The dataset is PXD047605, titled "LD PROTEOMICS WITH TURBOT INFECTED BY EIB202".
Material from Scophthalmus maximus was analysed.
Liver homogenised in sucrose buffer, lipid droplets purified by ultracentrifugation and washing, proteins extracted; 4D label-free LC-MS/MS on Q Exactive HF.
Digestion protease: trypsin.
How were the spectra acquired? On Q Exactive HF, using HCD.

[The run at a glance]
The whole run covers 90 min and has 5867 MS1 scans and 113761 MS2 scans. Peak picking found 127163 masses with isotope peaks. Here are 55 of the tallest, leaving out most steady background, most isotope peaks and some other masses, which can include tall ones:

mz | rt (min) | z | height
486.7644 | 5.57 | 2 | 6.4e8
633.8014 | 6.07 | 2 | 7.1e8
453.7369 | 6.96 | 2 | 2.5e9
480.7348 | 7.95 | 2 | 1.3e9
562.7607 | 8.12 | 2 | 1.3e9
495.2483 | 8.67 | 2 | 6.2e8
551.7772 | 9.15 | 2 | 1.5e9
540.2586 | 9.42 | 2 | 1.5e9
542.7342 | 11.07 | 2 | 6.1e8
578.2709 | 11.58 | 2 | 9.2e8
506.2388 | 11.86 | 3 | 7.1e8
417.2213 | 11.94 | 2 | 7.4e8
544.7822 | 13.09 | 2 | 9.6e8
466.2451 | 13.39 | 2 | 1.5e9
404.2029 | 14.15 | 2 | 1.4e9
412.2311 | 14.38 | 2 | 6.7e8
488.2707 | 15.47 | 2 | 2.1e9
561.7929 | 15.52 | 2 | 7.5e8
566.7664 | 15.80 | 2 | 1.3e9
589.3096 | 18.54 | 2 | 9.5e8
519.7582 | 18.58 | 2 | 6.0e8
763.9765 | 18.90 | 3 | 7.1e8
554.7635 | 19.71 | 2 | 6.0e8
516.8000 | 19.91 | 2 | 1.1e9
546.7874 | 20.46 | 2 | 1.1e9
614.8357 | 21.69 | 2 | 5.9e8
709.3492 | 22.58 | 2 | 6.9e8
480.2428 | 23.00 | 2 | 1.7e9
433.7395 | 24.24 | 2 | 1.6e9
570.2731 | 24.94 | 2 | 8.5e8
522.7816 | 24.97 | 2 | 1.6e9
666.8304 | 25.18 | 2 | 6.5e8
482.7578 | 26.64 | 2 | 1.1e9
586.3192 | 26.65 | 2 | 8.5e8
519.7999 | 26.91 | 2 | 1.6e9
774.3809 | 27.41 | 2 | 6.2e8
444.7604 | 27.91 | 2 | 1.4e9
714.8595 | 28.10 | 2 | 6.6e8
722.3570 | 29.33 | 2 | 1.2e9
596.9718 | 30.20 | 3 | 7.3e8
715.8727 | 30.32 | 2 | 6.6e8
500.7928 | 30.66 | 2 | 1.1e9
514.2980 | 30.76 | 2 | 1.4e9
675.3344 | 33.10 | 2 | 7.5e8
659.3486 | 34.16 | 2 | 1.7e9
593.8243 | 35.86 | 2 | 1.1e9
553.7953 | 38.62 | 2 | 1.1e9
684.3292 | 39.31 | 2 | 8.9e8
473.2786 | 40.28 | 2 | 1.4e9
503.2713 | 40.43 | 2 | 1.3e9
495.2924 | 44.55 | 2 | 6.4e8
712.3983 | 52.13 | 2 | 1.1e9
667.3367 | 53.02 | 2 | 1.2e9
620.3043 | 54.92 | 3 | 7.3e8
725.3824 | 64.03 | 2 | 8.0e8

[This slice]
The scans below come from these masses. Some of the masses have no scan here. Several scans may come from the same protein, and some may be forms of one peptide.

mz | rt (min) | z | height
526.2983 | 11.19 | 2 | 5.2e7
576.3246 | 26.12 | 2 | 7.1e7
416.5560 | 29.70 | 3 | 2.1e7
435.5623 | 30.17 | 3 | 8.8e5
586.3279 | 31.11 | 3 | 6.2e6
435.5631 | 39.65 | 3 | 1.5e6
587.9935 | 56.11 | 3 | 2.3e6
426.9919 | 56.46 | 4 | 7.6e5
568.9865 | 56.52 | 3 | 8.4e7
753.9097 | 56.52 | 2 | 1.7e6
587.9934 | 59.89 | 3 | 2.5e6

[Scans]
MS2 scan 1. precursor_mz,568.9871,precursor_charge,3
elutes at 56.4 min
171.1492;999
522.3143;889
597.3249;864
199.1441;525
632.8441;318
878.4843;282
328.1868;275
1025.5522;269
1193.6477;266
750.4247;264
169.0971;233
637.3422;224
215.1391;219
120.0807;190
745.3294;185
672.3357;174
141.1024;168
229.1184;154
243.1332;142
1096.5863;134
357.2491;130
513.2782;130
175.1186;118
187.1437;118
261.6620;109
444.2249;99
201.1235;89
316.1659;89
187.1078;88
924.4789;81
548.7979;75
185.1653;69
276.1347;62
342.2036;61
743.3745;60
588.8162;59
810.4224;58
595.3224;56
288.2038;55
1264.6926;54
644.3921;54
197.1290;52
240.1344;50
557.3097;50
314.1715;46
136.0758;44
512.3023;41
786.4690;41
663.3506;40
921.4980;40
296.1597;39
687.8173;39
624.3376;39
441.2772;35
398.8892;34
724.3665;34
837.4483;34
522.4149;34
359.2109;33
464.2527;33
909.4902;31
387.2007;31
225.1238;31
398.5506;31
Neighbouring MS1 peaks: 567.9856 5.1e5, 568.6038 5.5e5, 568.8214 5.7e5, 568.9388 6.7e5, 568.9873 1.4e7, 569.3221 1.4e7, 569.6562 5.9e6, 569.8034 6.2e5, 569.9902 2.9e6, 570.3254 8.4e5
Peptide matches:
#1 VVEIAPAFQLDPHLR: 0.99
Source protein: Pyruvate carboxylase (pcxb, A0A8D3E401)
Assignments: [(175.1186, "y1"), (288.2038, "y2"), (522.3143, "y4"), (261.6620, "y4^2+"), (637.3422, "y5"), (750.4247, "y6"), (878.4843, "y7"), (1025.5522, "y8"), (513.2782, "y8^2+"), (1096.5863, "y9"), (548.7979, "y9^2+"), (1193.6477, "y10"), (597.3249, "y10^2+"), (632.8441, "y11^2+"), (199.1441, "b2"), (328.1868, "b3"), (512.3023, "b5"), (588.8162, "y10-NH3^2+"), (171.1492, "a2"), (141.1024, "internal-AP-CO"), (169.0971, "internal-AP"), (201.1235, "internal-VE-CO"), (215.1391, "internal-EI-CO"), (225.1238, "internal-EI-H2O"), (229.1184, "internal-VE"), (240.1344, "internal-APA"), (243.1332, "internal-EI"), (276.1347, "internal-FQ"), (296.1597, "internal-EIA-H2O"), (314.1715, "internal-EIA"), (316.1659, "internal-PAF"), (342.2036, "internal-VEI"), (387.2007, "internal-APAF"), (444.2249, "internal-PAFQ"), (557.3097, "internal-PAFQL"), (672.3357, "internal-PAFQLD"), (120.0807, "imm F")]

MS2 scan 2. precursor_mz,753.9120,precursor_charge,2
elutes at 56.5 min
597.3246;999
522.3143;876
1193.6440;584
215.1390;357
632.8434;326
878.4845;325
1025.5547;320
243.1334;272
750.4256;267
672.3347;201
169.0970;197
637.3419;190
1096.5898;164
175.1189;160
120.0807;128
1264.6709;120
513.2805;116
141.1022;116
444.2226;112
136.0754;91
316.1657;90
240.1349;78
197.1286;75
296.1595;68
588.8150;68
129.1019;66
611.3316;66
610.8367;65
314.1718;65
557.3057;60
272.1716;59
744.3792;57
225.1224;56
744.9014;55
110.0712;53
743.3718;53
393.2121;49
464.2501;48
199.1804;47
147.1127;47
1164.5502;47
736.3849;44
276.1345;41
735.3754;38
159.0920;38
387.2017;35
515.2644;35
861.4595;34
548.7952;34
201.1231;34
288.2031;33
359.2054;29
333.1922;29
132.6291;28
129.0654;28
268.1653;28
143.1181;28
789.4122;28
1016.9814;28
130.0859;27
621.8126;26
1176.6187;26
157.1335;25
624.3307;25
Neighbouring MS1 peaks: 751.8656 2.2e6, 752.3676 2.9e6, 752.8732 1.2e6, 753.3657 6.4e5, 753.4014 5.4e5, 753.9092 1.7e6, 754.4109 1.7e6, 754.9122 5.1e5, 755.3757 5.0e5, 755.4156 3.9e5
Against scan 1, this peptide measures about 198.13 Da lighter. The two peak together, so the shorter may have broken off the longer in the ion source. The peaks in common include scan 1's y7, y8, y8^2+, y9, y9^2+, y10, y10^2+ and y11^2+. Shifted by that mass: scan 1's b5 to 314.1718 (b3 here).
Peptide matches:
#1 EIAPAFQLDPHLR: 0.90
Source protein: Pyruvate carboxylase (pcxb, A0A8D3E401)
Assignments: [(175.1189, "y1"), (288.2031, "y2"), (522.3143, "y4"), (637.3419, "y5"), (750.4256, "y6"), (878.4845, "y7"), (1025.5547, "y8"), (513.2805, "y8^2+"), (1096.5898, "y9"), (548.7952, "y9^2+"), (1193.6440, "y10"), (597.3246, "y10^2+"), (1264.6709, "y11"), (632.8434, "y11^2+"), (243.1334, "b2"), (314.1718, "b3"), (861.4595, "y7-NH3"), (1176.6187, "y10-NH3"), (588.8150, "y10-NH3^2+"), (624.3307, "y11-NH3^2+"), (225.1224, "b2-H2O"), (296.1595, "b3-H2O"), (393.2121, "b4-H2O"), (464.2501, "b5-H2O"), (215.1390, "a2"), (744.9014, "precursor-H2O^2+"), (141.1022, "internal-AP-CO"), (169.0970, "internal-AP"), (240.1349, "internal-APA"), (276.1345, "internal-FQ"), (316.1657, "internal-PAF"), (387.2017, "internal-APAF"), (444.2226, "internal-PAFQ"), (557.3057, "internal-PAFQL"), (672.3347, "internal-PAFQLD"), (110.0712, "imm H"), (120.0807, "imm F")]

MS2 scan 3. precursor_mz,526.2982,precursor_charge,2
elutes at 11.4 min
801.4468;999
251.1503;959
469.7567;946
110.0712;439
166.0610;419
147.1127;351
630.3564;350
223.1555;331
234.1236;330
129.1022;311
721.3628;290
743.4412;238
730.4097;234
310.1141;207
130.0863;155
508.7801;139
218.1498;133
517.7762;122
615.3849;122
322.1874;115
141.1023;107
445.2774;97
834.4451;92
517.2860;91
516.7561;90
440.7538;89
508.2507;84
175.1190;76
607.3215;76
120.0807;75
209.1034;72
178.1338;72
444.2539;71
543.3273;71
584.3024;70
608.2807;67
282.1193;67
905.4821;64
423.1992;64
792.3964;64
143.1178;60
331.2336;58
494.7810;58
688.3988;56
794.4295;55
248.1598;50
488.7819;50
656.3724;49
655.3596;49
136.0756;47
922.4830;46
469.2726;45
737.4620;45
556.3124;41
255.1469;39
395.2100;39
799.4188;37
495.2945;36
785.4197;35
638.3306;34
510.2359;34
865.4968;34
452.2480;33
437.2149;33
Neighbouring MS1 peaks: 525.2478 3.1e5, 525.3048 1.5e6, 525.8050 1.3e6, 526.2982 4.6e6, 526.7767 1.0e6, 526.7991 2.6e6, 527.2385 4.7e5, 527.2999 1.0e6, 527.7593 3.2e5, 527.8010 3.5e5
Peptide matches:
#1 LHADAVNLAK: 0.99
Source protein: Pyruvate carboxylase (pcxb, A0A8D3E401)
Assignments: [(147.1127, "y1"), (218.1498, "y2"), (331.2336, "y3"), (445.2774, "y4"), (615.3849, "y6"), (730.4097, "y7"), (801.4468, "y8"), (469.7567, "y9^2+"), (251.1503, "b2"), (322.1874, "b3"), (437.2149, "b4"), (508.2507, "b5"), (607.3215, "b6"), (721.3628, "b7"), (834.4451, "b8"), (905.4821, "b9"), (129.1022, "y1-H2O"), (130.0863, "y1-NH3"), (223.1555, "a2"), (209.1034, "internal-HA"), (110.0712, "imm H")]

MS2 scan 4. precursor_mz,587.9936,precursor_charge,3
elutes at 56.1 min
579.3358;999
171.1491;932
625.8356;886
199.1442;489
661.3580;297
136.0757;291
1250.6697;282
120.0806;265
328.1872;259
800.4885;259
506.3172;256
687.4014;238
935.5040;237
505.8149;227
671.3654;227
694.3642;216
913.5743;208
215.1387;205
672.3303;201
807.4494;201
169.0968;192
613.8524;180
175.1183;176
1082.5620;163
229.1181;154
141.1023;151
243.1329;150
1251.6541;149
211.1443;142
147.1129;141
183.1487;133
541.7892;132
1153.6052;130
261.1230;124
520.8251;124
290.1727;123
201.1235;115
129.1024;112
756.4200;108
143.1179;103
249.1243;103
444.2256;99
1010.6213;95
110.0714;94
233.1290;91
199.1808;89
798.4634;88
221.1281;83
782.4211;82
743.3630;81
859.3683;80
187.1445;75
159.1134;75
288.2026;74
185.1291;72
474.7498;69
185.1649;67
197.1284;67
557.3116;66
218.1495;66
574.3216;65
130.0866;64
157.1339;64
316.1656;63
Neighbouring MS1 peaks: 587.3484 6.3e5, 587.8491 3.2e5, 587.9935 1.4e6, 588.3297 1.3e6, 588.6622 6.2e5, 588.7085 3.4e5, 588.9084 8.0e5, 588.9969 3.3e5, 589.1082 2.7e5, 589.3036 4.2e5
Compared with scan 1, this peptide measures about 57.02 Da heavier. Recurring here: scan 1's b2, b3, y1 and y2. Moved by the same mass, divided by the ion's charge: that scan's y4 to 579.3358, y4^2+ to 290.1727, y5 to 694.3642, y6 to 807.4494, y7 to 935.5040.
Peptide matches:
#1 VVEIAPAFQLDPH(cam)LR: 0.75
Source protein: Pyruvate carboxylase (pcxb, A0A8D3E401), if the peptide is right
Assignments: [(175.1183, "y1"), (288.2026, "y2"), (579.3358, "y4"), (290.1727, "y4^2+"), (694.3642, "y5"), (807.4494, "y6"), (935.5040, "y7"), (1082.5620, "y8"), (541.7892, "y8^2+"), (1153.6052, "y9"), (1250.6697, "y10"), (625.8356, "y10^2+"), (661.3580, "y11^2+"), (782.4211, "y13^2+"), (199.1442, "b2"), (328.1872, "b3"), (233.1290, "y3-NH3^2+"), (171.1491, "a2"), (141.1023, "internal-AP-CO"), (157.1339, "internal-IA-CO"), (169.0968, "internal-AP"), (185.1291, "internal-IA"), (201.1235, "internal-VE-CO"), (215.1387, "internal-EI-CO"), (229.1181, "internal-VE"), (243.1329, "internal-EI"), (316.1656, "internal-PAF"), (444.2256, "internal-PAFQ"), (557.3116, "internal-PAFQL"), (672.3303, "internal-PAFQLD"), (110.0714, "imm H"), (120.0806, "imm F")]

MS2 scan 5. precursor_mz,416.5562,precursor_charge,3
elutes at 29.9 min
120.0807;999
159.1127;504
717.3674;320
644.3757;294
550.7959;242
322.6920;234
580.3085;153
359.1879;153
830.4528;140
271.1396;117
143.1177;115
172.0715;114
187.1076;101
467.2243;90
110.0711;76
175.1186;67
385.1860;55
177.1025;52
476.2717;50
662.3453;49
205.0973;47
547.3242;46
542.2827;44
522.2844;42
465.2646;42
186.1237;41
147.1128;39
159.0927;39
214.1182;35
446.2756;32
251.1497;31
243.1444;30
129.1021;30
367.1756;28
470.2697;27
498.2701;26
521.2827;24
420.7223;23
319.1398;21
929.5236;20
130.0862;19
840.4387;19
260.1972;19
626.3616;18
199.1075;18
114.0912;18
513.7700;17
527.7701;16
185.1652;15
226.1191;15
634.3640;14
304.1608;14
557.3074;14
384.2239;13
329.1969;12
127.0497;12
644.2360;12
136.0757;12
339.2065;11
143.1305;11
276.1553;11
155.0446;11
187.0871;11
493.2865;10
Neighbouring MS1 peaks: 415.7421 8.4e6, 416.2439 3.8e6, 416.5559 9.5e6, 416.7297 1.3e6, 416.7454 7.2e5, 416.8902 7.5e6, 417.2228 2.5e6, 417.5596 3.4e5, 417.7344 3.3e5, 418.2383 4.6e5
Peptide matches:
#1 FGNVIHLYER: 0.99
Source protein: Pyruvate carboxylase (pcxb, A0A8D3E401)
Assignments: [(175.1186, "y1"), (304.1608, "y2"), (467.2243, "y3"), (580.3085, "y4"), (717.3674, "y5"), (359.1879, "y5^2+"), (830.4528, "y6"), (929.5236, "y7"), (465.2646, "y7^2+"), (522.2844, "y8^2+"), (550.7959, "y9^2+"), (205.0973, "b2"), (319.1398, "b3"), (513.7700, "y8-NH3^2+"), (542.2827, "y9-NH3^2+"), (187.0871, "b2-H2O"), (177.1025, "a2"), (172.0715, "internal-GN"), (186.1237, "internal-NV-CO"), (214.1182, "internal-NV"), (251.1497, "internal-IH"), (271.1396, "internal-GNV"), (384.2239, "internal-GNVI"), (110.0711, "imm H"), (120.0807, "imm F"), (136.0757, "imm Y")]

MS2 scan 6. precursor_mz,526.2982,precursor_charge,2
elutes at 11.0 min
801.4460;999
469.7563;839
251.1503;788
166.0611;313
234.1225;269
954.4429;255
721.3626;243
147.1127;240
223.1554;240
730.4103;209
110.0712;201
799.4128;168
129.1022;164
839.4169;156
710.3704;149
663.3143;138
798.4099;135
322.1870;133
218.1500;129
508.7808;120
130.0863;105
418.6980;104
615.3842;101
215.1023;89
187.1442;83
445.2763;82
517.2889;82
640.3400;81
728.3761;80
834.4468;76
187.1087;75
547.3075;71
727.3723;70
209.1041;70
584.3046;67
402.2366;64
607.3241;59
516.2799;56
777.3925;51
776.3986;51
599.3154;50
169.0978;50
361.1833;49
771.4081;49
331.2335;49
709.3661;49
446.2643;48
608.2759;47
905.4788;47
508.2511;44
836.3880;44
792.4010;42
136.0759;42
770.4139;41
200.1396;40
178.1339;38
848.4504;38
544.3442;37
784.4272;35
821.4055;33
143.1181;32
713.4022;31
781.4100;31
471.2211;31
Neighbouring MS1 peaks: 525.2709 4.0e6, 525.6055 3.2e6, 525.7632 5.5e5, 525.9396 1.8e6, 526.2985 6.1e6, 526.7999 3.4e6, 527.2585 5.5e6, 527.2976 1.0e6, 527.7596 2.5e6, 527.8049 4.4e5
The same precursor as scan 3 and at about the same time. Recurring here: that scan's y1, y2, y3, y4, y6, y7, y8 and y9^2+.
Peptide matches:
#1 LHADAVNLAK: 0.99
Source protein: Pyruvate carboxylase (pcxb, A0A8D3E401)
Assignments: [(147.1127, "y1"), (218.1500, "y2"), (331.2335, "y3"), (445.2763, "y4"), (544.3442, "y5"), (615.3842, "y6"), (730.4103, "y7"), (801.4460, "y8"), (469.7563, "y9^2+"), (251.1503, "b2"), (322.1870, "b3"), (508.2511, "b5"), (607.3241, "b6"), (721.3626, "b7"), (361.1833, "b7^2+"), (834.4468, "b8"), (905.4788, "b9"), (129.1022, "y1-H2O"), (130.0863, "y1-NH3"), (200.1396, "y2-H2O"), (784.4272, "y8-NH3"), (223.1554, "a2"), (517.2889, "precursor-H2O^2+"), (209.1041, "internal-HA"), (110.0712, "imm H")]
Further peaks fit a co-eluting peptide: RPISADSAIM(ox)NPASK, 3+, precursor 525.27. Ions: y4 402.2366, y5 516.2799, b6 640.3400, y6 663.3143, b7 727.3723, y7 776.3986, b8 798.4099

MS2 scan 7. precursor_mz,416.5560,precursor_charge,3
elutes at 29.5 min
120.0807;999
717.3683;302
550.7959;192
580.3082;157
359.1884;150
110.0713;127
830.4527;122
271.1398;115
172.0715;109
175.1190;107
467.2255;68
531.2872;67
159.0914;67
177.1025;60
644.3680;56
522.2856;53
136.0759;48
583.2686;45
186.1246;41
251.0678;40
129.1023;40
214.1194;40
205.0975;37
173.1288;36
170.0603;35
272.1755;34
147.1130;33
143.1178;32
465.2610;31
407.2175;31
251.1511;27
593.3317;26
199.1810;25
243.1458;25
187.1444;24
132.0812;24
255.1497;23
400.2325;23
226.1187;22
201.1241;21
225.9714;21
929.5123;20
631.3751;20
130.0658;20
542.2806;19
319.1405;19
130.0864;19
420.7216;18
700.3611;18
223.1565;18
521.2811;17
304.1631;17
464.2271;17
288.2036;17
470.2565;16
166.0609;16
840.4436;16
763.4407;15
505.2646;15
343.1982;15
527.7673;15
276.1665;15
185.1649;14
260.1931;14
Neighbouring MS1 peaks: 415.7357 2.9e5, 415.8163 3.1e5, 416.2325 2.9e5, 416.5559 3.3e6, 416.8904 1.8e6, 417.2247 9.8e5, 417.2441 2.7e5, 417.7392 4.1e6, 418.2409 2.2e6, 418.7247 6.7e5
The same precursor as scan 5 and at about the same time. Shared peaks include scan 5's y4, y5, y5^2+, y6, y7, y7^2+, y8^2+ and y9^2+.
Peptide matches:
#1 FGNVIHLYER: 0.99
Source protein: Pyruvate carboxylase (pcxb, A0A8D3E401)
Assignments: [(175.1190, "y1"), (304.1631, "y2"), (467.2255, "y3"), (580.3082, "y4"), (717.3683, "y5"), (359.1884, "y5^2+"), (830.4527, "y6"), (929.5123, "y7"), (465.2610, "y7^2+"), (522.2856, "y8^2+"), (550.7959, "y9^2+"), (205.0975, "b2"), (319.1405, "b3"), (531.2872, "b5"), (407.2175, "y6-NH3^2+"), (542.2806, "y9-NH3^2+"), (177.1025, "a2"), (172.0715, "internal-GN"), (186.1246, "internal-NV-CO"), (214.1194, "internal-NV"), (223.1565, "internal-IH-CO"), (251.1511, "internal-IH"), (271.1398, "internal-GNV"), (110.0713, "imm H"), (120.0807, "imm F"), (136.0759, "imm Y")]

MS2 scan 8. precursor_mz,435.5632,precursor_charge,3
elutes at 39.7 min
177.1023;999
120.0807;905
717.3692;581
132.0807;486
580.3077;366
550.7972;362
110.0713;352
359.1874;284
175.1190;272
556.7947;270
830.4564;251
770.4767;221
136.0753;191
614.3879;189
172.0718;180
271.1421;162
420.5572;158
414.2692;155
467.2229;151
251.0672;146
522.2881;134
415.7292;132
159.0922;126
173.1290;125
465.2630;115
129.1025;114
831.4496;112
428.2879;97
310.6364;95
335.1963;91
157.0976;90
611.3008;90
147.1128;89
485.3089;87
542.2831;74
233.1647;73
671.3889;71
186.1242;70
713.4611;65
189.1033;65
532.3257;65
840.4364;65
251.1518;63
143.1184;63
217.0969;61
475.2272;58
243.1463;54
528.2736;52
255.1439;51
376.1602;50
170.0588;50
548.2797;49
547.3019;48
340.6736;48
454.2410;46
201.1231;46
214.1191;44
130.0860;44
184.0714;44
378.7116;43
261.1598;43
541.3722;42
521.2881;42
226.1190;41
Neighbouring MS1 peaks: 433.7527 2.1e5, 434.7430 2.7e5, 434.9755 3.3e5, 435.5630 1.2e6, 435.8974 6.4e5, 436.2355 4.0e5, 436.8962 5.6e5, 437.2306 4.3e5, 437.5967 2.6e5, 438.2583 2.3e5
Against scan 5, the neutral mass is about 57.02 Da heavier. Shared peaks include that scan's y3, y4, y5, y5^2+, y6, y7^2+, y8^2+ and y9^2+. Shifted by that mass: that scan's b3 to 376.1602.
Peptide matches:
#1 (cam)-FGNVIHLYER: 0.85
Source protein: Pyruvate carboxylase (pcxb, A0A8D3E401)
Assignments: [(175.1190, "y1"), (467.2229, "y3"), (580.3077, "y4"), (717.3692, "y5"), (359.1874, "y5^2+"), (830.4564, "y6"), (415.7292, "y6^2+"), (465.2630, "y7^2+"), (522.2881, "y8^2+"), (550.7972, "y9^2+"), (376.1602, "b3"), (475.2272, "b4"), (542.2831, "y9-NH3^2+"), (177.1023, "a1"), (172.0718, "internal-GN"), (186.1242, "internal-NV-CO"), (214.1191, "internal-NV"), (251.1518, "internal-IH"), (271.1421, "internal-GNV"), (110.0713, "imm H"), (120.0807, "imm F"), (136.0753, "imm Y")]

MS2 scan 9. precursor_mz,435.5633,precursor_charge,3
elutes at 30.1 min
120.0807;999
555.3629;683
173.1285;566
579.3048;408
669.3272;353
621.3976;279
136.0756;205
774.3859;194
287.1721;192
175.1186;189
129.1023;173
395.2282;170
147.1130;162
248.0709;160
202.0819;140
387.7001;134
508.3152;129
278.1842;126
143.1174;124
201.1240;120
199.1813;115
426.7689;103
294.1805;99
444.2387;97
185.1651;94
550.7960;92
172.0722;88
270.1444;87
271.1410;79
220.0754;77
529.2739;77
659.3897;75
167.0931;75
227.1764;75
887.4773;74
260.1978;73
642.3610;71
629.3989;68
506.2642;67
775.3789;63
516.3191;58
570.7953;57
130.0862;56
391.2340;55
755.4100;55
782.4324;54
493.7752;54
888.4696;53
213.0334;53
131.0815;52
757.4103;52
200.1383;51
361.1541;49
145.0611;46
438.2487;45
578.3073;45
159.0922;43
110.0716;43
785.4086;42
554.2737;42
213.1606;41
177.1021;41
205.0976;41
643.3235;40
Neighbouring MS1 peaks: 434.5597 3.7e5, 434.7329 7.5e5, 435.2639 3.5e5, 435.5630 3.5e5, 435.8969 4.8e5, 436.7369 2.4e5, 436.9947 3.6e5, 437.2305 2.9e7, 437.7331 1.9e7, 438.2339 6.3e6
Compared with scan 5, the neutral mass is about 57.02 Da heavier. The peaks in common include scan 5's b2 and y1. Shifted by that mass, divided by the ion's charge: scan 5's y5 to 774.3859, y5^2+ to 387.7001, y6 to 887.4773, y7^2+ to 493.7752, y8^2+ to 550.7960.
Peptide matches:
#1 FGNVIH(cam)LYER: 0.65
#2 FGNVIHLYE(cam)R: 0.10
The site of the modification is ambiguous.
Source protein: Pyruvate carboxylase (pcxb, A0A8D3E401), if the peptide is right
Assignments under the best match: [(175.1186, "y1"), (774.3859, "y5"), (387.7001, "y5^2+"), (887.4773, "y6"), (444.2387, "y6^2+"), (493.7752, "y7^2+"), (550.7960, "y8^2+"), (579.3048, "y9^2+"), (205.0976, "b2"), (570.7953, "y9-NH3^2+"), (177.1021, "a2"), (271.1410, "internal-GNV"), (110.0716, "imm H"), (120.0807, "imm F"), (136.0756, "imm Y")]

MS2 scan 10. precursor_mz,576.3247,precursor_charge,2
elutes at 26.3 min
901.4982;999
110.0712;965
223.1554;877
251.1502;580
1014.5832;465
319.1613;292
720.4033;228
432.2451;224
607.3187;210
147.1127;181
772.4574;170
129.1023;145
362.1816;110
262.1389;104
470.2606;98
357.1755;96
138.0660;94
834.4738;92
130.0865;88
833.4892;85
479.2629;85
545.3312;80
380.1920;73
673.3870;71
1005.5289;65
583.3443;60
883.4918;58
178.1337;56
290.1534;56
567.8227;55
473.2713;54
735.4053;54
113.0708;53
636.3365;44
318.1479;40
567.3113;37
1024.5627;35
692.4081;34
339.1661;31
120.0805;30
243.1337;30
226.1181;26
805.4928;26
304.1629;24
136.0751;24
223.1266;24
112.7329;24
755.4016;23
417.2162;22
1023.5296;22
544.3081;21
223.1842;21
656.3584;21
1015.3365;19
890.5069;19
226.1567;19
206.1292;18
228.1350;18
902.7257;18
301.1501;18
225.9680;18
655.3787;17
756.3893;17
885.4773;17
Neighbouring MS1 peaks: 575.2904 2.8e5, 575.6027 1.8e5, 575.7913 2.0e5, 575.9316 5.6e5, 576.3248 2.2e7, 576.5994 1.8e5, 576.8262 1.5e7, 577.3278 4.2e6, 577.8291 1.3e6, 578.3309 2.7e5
Peptide matches:
#1 HIEVQILGDK: 0.99
Source protein: Pyruvate carboxylase (pcxb, A0A8D3E401)
Assignments: [(147.1127, "y1"), (262.1389, "y2"), (319.1613, "y3"), (432.2451, "y4"), (545.3312, "y5"), (673.3870, "y6"), (772.4574, "y7"), (901.4982, "y8"), (1014.5832, "y9"), (251.1502, "b2"), (380.1920, "b3"), (479.2629, "b4"), (607.3187, "b5"), (304.1629, "b5^2+"), (720.4033, "b6"), (833.4892, "b7"), (890.5069, "b8"), (1005.5289, "b9"), (129.1023, "y1-H2O"), (130.0865, "y1-NH3"), (301.1501, "y3-H2O"), (655.3787, "y6-H2O"), (656.3584, "y6-NH3"), (883.4918, "y8-H2O"), (362.1816, "b3-H2O"), (223.1554, "a2"), (692.4081, "a6"), (805.4928, "a7"), (228.1350, "internal-VQ"), (243.1337, "internal-IE"), (339.1661, "internal-EVQ-H2O"), (357.1755, "internal-EVQ"), (470.2606, "internal-IEVQ"), (110.0712, "imm H")]

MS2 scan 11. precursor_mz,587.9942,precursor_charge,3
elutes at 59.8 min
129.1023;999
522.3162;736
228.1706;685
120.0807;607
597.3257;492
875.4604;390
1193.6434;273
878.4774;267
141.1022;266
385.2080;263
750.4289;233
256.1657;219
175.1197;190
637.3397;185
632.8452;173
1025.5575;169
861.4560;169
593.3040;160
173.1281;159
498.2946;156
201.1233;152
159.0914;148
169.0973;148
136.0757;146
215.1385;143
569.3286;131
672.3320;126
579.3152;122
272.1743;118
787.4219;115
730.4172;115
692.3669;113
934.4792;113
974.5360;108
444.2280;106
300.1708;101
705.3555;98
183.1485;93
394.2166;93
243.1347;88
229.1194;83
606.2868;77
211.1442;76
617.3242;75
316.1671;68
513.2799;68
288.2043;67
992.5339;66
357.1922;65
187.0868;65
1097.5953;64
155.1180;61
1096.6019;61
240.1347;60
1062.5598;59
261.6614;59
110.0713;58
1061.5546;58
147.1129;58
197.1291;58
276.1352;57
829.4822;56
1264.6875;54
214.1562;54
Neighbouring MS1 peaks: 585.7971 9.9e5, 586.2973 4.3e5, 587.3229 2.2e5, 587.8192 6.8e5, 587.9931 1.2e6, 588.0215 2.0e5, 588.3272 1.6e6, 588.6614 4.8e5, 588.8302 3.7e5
Compared with scan 1, this peptide measures about 57.02 Da heavier. Shared peaks include that scan's y6, y7, y8, y8^2+, y9, y10, y10^2+ and y11^2+. Moved by the same mass: that scan's b2 to 256.1657, b3 to 385.2080, b5 to 569.3286.
Peptide matches:
#1 (cam)-VVEIAPAFQLDPHLR: 0.70
Source protein: Pyruvate carboxylase (pcxb, A0A8D3E401), if the peptide is right
Assignments: [(175.1197, "y1"), (288.2043, "y2"), (522.3162, "y4"), (261.6614, "y4^2+"), (637.3397, "y5"), (750.4289, "y6"), (878.4774, "y7"), (1025.5575, "y8"), (513.2799, "y8^2+"), (1096.6019, "y9"), (1193.6434, "y10"), (597.3257, "y10^2+"), (1264.6875, "y11"), (632.8452, "y11^2+"), (256.1657, "b2"), (385.2080, "b3"), (498.2946, "b4"), (569.3286, "b5"), (861.4560, "y7-NH3"), (129.1023, "a1"), (228.1706, "a2"), (141.1022, "internal-AP-CO"), (169.0973, "internal-AP"), (201.1233, "internal-VE-CO"), (215.1385, "internal-EI-CO"), (229.1194, "internal-VE"), (240.1347, "internal-APA"), (243.1347, "internal-EI"), (276.1352, "internal-FQ"), (316.1671, "internal-PAF"), (444.2280, "internal-PAFQ"), (672.3320, "internal-PAFQLD"), (110.0713, "imm H"), (120.0807, "imm F")]

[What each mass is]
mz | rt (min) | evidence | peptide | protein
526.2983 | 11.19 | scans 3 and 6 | LHADAVNLAK | pcxb
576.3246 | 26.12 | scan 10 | HIEVQILGDK | pcxb
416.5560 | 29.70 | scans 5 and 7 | FGNVIHLYER | pcxb
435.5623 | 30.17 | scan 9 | FGNVIH(cam)LYER (uncertain) | pcxb, if the peptide is right
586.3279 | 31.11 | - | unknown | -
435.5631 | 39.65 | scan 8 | (cam)-FGNVIHLYER | pcxb
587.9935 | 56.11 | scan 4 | VVEIAPAFQLDPH(cam)LR (uncertain) | pcxb, if the peptide is right
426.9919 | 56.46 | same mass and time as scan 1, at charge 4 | VVEIAPAFQLDPHLR | pcxb
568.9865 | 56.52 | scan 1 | VVEIAPAFQLDPHLR | pcxb
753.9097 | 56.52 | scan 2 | EIAPAFQLDPHLR | pcxb
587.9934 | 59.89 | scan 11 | (cam)-VVEIAPAFQLDPHLR (uncertain) | pcxb, if the peptide is right

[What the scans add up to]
- Scans 1, 2, 3, 5, 6, 7, 8 and 10: 5 peptides of Pyruvate carboxylase (pcxb, A0A8D3E401). These scans cover residues 255-274, 285-299 and 302-311 of its 1190 residues. Scans 4, 9 and 11 may belong here too.